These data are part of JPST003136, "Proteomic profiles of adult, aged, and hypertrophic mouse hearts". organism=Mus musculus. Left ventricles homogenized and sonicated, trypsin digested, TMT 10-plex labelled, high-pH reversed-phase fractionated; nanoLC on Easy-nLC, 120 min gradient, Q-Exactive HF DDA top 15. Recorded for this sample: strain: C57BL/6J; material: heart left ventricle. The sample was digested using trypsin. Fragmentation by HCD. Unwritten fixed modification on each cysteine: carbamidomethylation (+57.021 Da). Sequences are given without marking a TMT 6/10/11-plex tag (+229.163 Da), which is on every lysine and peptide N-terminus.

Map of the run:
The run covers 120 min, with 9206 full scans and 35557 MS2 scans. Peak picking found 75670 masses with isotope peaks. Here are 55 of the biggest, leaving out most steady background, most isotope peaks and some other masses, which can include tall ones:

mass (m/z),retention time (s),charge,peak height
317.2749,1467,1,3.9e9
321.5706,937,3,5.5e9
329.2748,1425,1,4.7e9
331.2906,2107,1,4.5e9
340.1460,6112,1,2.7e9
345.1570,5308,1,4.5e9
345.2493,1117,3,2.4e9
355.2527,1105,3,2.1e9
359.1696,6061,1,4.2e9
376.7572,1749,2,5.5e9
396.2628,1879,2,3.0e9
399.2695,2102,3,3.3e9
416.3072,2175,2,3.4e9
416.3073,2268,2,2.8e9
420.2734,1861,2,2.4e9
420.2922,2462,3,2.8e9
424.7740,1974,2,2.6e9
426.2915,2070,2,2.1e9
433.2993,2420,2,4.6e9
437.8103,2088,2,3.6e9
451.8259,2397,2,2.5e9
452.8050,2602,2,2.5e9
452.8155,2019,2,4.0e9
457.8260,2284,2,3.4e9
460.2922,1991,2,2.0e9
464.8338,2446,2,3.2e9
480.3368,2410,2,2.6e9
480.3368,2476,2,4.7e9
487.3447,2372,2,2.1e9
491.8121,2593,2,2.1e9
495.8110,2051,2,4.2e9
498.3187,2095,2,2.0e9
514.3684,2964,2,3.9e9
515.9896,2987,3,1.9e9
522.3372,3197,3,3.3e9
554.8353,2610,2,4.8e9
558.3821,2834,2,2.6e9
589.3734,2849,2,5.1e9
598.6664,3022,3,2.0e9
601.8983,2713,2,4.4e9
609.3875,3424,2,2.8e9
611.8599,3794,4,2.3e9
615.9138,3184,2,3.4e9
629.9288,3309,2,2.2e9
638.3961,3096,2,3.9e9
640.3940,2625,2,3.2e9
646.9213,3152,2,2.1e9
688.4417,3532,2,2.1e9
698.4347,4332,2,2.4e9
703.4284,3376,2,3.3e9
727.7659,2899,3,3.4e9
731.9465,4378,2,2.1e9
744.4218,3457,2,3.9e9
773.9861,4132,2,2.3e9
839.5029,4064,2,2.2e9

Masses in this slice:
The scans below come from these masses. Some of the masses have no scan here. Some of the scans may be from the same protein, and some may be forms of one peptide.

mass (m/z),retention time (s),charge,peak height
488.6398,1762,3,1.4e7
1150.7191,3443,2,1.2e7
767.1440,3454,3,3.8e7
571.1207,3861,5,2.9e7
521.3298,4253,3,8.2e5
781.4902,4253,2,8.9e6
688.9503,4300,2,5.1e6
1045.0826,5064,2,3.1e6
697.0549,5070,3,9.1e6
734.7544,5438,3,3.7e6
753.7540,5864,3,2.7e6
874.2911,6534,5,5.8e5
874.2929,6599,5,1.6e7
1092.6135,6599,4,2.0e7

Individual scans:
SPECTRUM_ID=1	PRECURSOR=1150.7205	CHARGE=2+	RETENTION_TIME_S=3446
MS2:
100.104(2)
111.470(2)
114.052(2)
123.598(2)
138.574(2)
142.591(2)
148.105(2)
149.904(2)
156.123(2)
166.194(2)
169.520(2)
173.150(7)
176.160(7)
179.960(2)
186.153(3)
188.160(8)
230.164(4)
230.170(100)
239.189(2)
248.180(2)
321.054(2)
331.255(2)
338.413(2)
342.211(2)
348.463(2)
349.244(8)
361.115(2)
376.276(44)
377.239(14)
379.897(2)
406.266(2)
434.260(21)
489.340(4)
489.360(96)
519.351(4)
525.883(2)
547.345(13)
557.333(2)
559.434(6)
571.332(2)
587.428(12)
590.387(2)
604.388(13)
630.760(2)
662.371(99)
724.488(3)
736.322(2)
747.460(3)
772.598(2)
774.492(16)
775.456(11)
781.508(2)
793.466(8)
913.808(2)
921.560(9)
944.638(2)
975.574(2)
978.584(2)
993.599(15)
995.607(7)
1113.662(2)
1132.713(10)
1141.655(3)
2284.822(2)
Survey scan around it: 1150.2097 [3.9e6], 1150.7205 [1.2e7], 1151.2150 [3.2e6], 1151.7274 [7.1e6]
Candidate: KHGCTVLTALGTILK selected as M+1
Certainty: firm, 99%
Matched peaks:
  376.28 y1
  489.36 y2
  944.64 y7
  587.43 b1
  724.49 b2
  781.51 b3
  1141.66 b6
  559.43 a1
  1113.66 a6
  230.17 whole tag

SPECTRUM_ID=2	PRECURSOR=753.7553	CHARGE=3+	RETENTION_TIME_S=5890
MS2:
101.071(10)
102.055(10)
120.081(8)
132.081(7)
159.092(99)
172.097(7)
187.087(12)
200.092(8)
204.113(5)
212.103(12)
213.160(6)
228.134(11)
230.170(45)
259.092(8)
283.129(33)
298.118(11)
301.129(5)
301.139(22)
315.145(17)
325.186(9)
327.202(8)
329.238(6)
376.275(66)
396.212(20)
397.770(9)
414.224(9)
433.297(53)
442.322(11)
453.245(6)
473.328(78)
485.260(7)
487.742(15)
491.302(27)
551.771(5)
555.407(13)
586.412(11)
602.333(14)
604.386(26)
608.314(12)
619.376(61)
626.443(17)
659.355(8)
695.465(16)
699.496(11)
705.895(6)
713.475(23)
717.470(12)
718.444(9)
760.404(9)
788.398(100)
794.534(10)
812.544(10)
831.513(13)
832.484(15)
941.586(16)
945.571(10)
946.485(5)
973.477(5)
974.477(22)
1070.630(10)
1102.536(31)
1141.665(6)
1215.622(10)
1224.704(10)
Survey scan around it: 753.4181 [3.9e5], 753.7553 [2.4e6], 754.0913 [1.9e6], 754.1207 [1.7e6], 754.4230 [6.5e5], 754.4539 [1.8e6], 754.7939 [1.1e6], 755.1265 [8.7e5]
Candidate: GLSDGEWQLVLNVWGK
Certainty: firm, 99%
Matched peaks:
  376.28 y1
  433.30 y2
  619.38 y3
  718.44 y4
  832.48 y5
  945.57 y6
  602.33 b4
  659.36 b5
  788.40 b6
  974.48 b7
  1102.54 b8
  1215.62 b9
  760.40 a6
  946.49 a7
  213.16 LV internal
  228.13 LN internal
  315.15 WQ internal
  327.20 VLN internal
  101.07 imm Q
  102.06 imm E
  159.09 imm W
  230.17 whole tag

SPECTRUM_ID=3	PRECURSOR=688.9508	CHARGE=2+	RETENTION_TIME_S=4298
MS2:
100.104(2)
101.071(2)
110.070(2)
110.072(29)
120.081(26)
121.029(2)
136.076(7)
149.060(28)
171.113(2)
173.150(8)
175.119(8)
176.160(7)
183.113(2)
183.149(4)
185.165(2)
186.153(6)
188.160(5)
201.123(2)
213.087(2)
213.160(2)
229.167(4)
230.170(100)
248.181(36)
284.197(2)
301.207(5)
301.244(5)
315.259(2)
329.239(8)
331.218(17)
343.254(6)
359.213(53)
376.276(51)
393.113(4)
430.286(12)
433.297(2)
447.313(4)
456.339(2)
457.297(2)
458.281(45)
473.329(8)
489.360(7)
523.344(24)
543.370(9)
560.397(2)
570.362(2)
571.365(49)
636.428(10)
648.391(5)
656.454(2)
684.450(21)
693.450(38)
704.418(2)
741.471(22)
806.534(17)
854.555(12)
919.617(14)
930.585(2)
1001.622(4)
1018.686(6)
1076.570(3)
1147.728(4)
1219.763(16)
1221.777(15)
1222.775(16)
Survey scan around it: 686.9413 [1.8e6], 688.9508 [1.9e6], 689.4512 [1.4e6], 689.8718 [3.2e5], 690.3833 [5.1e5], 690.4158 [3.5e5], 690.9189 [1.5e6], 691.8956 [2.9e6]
Candidate: EVLIGLFK
Certainty: firm, 99%
Matched peaks:
  376.28 y1
  523.34 y2
  636.43 y3
  693.45 y4
  806.53 y5
  919.62 y6
  1018.69 y7
  359.21 b1
  458.28 b2
  571.37 b3
  684.45 b4
  741.47 b5
  854.56 b6
  1001.62 b7
  331.22 a1
  430.29 a2
  543.37 a3
  656.45 a4
  171.11 IG internal
  185.17 VL-CO internal
  213.16 VL internal
  284.20 LIG internal
  120.08 imm F
  230.17 whole tag

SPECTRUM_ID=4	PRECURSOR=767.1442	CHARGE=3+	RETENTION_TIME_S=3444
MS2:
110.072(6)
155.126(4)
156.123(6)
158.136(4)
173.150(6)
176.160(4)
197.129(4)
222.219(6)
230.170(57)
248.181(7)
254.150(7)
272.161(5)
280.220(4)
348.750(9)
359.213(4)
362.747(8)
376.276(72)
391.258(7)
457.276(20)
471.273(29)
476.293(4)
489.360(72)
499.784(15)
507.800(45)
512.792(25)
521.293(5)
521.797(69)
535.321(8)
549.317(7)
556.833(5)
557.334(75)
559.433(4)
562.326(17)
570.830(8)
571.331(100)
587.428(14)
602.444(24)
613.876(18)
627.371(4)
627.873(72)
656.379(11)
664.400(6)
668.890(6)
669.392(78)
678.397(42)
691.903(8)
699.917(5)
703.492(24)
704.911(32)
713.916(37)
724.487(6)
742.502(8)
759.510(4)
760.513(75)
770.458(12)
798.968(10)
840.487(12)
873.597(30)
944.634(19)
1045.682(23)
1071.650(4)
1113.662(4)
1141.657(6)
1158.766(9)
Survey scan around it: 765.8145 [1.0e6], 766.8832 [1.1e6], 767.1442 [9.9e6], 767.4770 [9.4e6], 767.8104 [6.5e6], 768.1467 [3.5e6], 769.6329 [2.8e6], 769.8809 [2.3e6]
Candidate: KHGCTVLTALGTILK
Certainty: firm, 99%
Matched peaks:
  376.28 y1
  489.36 y2
  602.44 y3
  703.49 y4
  760.51 y5
  873.60 y6
  944.63 y7
  1045.68 y8
  1158.77 y9
  587.43 b1
  724.49 b2
  362.75 b2²⁺
  391.26 b3²⁺
  471.27 b4²⁺
  521.80 b5²⁺
  1141.66 b6
  571.33 b6²⁺
  627.87 b7²⁺
  678.40 b8²⁺
  713.92 b9²⁺
  770.46 b10²⁺
  798.97 b11²⁺
  742.50 y5-H2O
  512.79 b5-H2O²⁺
  562.33 b6-H2O²⁺
  669.39 b8-H2O²⁺
  704.91 b9-H2O²⁺
  840.49 b12-H2O²⁺
  559.43 a1
  1113.66 a6
  254.15 LGT-H2O internal
  272.16 LGT internal
  110.07 imm H
  230.17 whole tag

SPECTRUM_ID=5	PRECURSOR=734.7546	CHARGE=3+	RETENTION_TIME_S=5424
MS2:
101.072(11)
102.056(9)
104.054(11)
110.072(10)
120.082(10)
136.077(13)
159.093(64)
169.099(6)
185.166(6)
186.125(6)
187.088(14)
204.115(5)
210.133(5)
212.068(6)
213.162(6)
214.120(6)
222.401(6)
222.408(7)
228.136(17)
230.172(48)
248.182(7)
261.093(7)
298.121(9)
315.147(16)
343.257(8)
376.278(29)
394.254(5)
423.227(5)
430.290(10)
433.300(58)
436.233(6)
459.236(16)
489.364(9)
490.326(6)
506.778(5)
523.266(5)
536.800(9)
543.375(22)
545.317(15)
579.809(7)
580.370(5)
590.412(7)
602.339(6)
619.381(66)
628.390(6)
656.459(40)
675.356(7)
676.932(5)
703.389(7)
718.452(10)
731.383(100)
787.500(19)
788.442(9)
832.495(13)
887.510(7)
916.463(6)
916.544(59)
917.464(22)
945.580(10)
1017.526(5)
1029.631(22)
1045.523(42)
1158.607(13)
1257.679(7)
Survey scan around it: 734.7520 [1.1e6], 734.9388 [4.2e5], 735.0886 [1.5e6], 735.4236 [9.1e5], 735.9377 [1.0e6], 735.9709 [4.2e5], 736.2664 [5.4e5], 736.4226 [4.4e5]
Relative to scan 2, this peptide measures about 57.00 Da lighter. Recurring here: scan 2's y1, y2, y3, y4, y5 and y6. Shifted by that mass: scan 2's b4 to 545.32 (b3 here), b5 to 602.34 (b4 here), b6 to 731.38 (b5 here), b7 to 917.46 (b6 here), b8 to 1045.52 (b7 here).
Candidate: LSDGEWQLVLNVWGK
Certainty: good, 90%
Matched peaks:
  376.28 y1
  433.30 y2
  619.38 y3
  718.45 y4
  832.50 y5
  945.58 y6
  343.26 b1
  430.29 b2
  545.32 b3
  602.34 b4
  731.38 b5
  917.46 b6
  1045.52 b7
  1158.61 b8
  1257.68 b9
  703.39 a5
  1017.53 a7
  185.17 LV-CO internal
  186.13 NV-CO internal
  213.16 LV internal
  214.12 NV internal
  228.14 LN internal
  315.15 WQ internal
  101.07 imm Q
  102.06 imm E
  159.09 imm W
  230.17 whole tag

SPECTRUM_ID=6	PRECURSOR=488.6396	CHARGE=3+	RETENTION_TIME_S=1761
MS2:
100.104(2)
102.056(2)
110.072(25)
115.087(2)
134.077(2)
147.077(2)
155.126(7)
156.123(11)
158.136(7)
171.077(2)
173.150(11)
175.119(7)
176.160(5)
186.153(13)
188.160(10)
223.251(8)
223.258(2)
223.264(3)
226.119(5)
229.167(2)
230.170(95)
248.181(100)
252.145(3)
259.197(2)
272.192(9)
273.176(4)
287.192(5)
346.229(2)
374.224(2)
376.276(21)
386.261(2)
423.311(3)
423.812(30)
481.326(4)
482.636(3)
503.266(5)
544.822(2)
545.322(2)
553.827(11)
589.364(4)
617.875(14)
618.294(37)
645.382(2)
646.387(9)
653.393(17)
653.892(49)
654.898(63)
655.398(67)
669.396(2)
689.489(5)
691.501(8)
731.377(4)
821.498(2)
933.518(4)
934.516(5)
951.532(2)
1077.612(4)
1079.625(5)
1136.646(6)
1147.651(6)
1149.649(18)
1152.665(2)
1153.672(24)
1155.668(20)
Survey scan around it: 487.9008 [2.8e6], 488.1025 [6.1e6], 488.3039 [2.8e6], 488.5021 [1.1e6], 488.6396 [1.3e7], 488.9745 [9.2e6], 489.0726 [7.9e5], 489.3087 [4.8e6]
Candidate: GSEDLKK
Certainty: good, 90%
Matched peaks:
  376.28 y1
  423.81 y3²⁺
  481.33 y4²⁺
  589.36 y6²⁺
  287.19 b1
  374.22 b2
  503.27 b3
  618.29 b4
  731.38 b5
  544.82 b6²⁺
  259.20 a1
  346.23 a2
  482.64 parent-H2O³⁺
  102.06 imm E
  230.17 whole tag
  545.32 b6²⁺+i

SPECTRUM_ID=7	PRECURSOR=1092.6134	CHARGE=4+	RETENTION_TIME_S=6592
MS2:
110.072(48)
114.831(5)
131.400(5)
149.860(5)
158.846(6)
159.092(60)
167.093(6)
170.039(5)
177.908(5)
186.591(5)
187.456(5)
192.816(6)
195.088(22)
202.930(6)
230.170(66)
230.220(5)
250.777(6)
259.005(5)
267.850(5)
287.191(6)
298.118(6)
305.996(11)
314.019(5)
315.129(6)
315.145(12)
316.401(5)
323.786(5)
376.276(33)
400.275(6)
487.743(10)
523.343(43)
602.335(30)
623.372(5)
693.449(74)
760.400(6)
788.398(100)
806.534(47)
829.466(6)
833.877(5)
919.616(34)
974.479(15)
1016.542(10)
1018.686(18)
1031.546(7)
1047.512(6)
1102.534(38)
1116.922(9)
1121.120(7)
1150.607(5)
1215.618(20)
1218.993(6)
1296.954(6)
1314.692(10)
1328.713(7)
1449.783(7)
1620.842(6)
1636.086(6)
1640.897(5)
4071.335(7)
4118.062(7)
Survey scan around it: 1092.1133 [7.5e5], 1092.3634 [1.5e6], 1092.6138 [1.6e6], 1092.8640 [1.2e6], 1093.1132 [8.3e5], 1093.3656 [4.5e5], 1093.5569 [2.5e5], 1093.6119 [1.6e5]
Candidate: GLSDGEWQLVLNVWGKVEADLAGHGQEVLIGLFK selected as M+2
Certainty: good, 85%
Matched peaks:
  376.28 y1
  523.34 y2
  693.45 y4
  806.53 y5
  919.62 y6
  1018.69 y7
  287.19 b1
  400.28 b2
  602.34 b4
  788.40 b6
  974.48 b7
  1102.53 b8
  1215.62 b9
  1314.69 b10
  1640.90 b13
  1121.12 b16²⁺
  760.40 a6
  167.09 GH-CO internal
  195.09 GH internal
  315.13 GQE internal
  315.15 WQ internal
  110.07 imm H
  159.09 imm W
  230.17 whole tag

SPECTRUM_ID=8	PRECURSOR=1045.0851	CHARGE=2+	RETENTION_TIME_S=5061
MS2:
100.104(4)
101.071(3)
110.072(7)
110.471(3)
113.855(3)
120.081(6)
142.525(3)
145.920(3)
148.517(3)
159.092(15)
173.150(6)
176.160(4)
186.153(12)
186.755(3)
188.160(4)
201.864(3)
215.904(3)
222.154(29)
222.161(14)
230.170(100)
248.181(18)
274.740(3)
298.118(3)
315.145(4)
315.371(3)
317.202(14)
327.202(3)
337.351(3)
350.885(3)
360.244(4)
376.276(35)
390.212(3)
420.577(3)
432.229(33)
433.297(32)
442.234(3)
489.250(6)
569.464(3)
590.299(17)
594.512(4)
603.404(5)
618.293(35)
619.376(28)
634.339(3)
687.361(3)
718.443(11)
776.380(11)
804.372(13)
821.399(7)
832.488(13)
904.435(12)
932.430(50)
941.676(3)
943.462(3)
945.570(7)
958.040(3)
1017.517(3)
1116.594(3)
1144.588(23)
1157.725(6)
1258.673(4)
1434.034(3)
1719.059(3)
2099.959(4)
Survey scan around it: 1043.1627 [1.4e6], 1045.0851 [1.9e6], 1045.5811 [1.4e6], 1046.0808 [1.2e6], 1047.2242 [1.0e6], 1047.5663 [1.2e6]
Against scan 5, the neutral mass is about 113.09 Da lighter. Shared peaks include scan 5's y1, y2, y3, y4, y5 and y6. Shifted by that mass: scan 5's b2 to 317.20 (b1 here), b3 to 432.23 (b2 here), b4 to 489.25 (b3 here), b5 to 618.29 (b4 here), b6 to 804.37 (b5 here).
Candidate: SDGEWQLVLNVWGK
Certainty: firm, 99%
Matched peaks:
  376.28 y1
  433.30 y2
  619.38 y3
  718.44 y4
  832.49 y5
  945.57 y6
  1157.73 y8
  317.20 b1
  432.23 b2
  489.25 b3
  618.29 b4
  804.37 b5
  932.43 b6
  1144.59 b8
  590.30 a4
  776.38 a5
  904.44 a6
  1116.59 a8
  315.15 WQ internal
  327.20 VLN internal
  101.07 imm Q
  159.09 imm W
  230.17 whole tag

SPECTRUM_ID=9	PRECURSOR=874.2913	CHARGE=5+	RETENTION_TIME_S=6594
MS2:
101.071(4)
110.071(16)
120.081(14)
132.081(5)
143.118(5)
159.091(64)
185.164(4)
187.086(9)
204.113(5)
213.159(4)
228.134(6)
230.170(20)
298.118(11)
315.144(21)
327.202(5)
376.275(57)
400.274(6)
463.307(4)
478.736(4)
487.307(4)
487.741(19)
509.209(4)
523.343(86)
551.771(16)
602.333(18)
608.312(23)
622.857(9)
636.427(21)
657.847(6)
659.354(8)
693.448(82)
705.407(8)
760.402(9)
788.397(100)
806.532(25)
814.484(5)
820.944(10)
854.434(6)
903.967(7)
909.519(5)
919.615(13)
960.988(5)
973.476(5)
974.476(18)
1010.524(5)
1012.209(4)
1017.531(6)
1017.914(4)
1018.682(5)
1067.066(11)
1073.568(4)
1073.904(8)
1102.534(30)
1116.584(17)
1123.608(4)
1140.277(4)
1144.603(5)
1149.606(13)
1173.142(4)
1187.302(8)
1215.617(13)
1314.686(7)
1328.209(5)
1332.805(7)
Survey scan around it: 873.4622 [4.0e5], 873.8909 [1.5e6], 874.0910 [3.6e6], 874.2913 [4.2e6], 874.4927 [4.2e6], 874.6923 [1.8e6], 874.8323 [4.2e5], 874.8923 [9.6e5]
Candidate: GLSDGEWQLVLNVWGKVEADLAGHGQEVLIGLFK selected as M+2
Certainty: firm, 98%
Matched peaks:
  376.28 y1
  523.34 y2
  636.43 y3
  693.45 y4
  806.53 y5
  919.62 y6
  1018.68 y7
  1332.81 y10
  1017.91 y24³⁺
  400.27 b2
  487.31 b3
  602.33 b4
  659.35 b5
  788.40 b6
  974.48 b7
  1102.53 b8
  1215.62 b9
  1314.69 b10
  1328.21 b20²⁺
  1073.57 b26³⁺
  1116.58 b27³⁺
  1149.61 b28³⁺
  1187.30 b29³⁺
  760.40 a6
  185.16 LV-CO internal
  213.16 LV internal
  228.13 LN internal
  315.14 WQ internal
  327.20 VLN internal
  101.07 imm Q
  110.07 imm H
  120.08 imm F
  159.09 imm W
  230.17 whole tag
  1073.90 b26³⁺+i

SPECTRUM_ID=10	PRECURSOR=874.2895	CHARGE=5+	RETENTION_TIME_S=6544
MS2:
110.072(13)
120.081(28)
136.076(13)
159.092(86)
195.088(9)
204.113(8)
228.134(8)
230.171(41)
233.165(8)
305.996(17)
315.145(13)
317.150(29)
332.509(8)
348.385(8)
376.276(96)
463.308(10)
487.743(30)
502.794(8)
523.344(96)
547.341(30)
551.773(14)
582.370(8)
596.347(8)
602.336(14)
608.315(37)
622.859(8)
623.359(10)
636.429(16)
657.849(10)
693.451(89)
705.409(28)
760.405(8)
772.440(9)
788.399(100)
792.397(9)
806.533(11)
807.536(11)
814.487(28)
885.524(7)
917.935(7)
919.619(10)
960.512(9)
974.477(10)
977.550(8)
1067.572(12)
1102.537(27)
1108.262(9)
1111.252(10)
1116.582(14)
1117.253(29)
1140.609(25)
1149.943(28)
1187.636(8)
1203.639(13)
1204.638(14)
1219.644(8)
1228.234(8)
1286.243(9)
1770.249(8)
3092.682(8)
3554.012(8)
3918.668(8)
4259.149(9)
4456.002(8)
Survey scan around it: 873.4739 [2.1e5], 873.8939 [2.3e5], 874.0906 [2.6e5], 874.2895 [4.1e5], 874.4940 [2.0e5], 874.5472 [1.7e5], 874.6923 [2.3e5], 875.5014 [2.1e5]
Candidate: GLSDGEWQLVLN(+0.98)VWGKVEADLAGHGQEVLIGLFK selected as M+1
Certainty: tentative, 40%
Also possible: GLSDGEWQLVLNVWGKVEADLAGHGQEVLIGLFK selected as M+2, tentative, 40%; GLSDGEWQLVLNVWGKVEADLAGHGQ(+0.98)EVLIGLFK selected as M+1, speculative, 10%
Matched peaks (first sequence):
  376.28 y1
  523.34 y2
  636.43 y3
  693.45 y4
  806.53 y5
  919.62 y6
  602.34 b4
  788.40 b6
  974.48 b7
  1102.54 b8
  1149.94 b28³⁺
  1187.64 b29³⁺
  760.41 a6
  195.09 GH internal
  315.15 WQ internal
  110.07 imm H
  120.08 imm F
  159.09 imm W
  230.17 whole tag
  807.54 y5+i

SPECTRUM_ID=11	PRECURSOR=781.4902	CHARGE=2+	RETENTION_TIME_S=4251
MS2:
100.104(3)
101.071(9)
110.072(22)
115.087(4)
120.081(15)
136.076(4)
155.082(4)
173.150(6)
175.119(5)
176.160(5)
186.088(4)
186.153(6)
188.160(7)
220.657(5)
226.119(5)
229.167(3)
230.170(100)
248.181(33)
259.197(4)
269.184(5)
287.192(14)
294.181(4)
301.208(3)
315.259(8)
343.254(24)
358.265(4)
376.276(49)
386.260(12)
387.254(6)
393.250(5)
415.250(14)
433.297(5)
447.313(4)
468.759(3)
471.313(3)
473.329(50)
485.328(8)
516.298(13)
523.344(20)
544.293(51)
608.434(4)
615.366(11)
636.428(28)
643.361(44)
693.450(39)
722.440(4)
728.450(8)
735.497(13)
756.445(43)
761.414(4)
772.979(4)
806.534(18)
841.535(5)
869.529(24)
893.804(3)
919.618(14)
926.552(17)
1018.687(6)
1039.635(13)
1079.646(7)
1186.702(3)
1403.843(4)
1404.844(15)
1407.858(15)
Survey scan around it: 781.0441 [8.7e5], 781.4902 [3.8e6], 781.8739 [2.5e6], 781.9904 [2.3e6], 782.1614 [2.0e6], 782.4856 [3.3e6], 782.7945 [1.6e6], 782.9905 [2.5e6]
Against scan 3, this peptide measures about 185.08 Da heavier. The peaks in common include that scan's y1, y2, y3, y4, y5, y6 and y7. Shifted by that mass: that scan's b1 to 544.29 (b3 here), b2 to 643.36 (b4 here), b3 to 756.45 (b5 here), b4 to 869.53 (b6 here), b5 to 926.55 (b7 here).
Candidate: GQEVLIGLFK
Certainty: firm, 99%
Matched peaks:
  376.28 y1
  523.34 y2
  636.43 y3
  693.45 y4
  806.53 y5
  919.62 y6
  1018.69 y7
  287.19 b1
  415.25 b2
  544.29 b3
  643.36 b4
  756.45 b5
  869.53 b6
  926.55 b7
  1039.64 b8
  1186.70 b9
  358.27 y1-H2O
  259.20 a1
  387.25 a2
  516.30 a3
  615.37 a4
  728.45 a5
  841.54 a6
  772.98 parent-NH3²⁺
  101.07 imm Q
  120.08 imm F
  230.17 whole tag

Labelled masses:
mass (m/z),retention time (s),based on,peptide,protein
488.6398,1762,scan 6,GSEDLKK,Mb
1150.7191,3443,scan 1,KHGCTVLTALGTILK selected as M+1,Mb
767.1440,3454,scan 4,KHGCTVLTALGTILK,Mb
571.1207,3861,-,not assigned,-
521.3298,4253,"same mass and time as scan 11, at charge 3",GQEVLIGLFK,Mb
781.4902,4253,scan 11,GQEVLIGLFK,Mb
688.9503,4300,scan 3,EVLIGLFK,Mb
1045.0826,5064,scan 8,SDGEWQLVLNVWGK,Mb
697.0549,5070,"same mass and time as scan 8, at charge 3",SDGEWQLVLNVWGK,Mb
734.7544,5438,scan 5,LSDGEWQLVLNVWGK,Mb
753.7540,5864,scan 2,GLSDGEWQLVLNVWGK,Mb
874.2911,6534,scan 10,GLSDGEWQLVLN(+0.98)VWGKVEADLAGHGQEVLIGLFK selected as M+1 (uncertain),Mb
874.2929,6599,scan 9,GLSDGEWQLVLNVWGKVEADLAGHGQEVLIGLFK selected as M+2,Mb
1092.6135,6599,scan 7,GLSDGEWQLVLNVWGKVEADLAGHGQEVLIGLFK selected as M+2,Mb

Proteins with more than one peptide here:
- Scans 1, 2, 3, 4, 5, 6, 7, 8, 9, 10 and 11: 8 peptides of Myoglobin (Mb, P04247). These scans cover residues 2-35 and 58-78 of its 154 residues.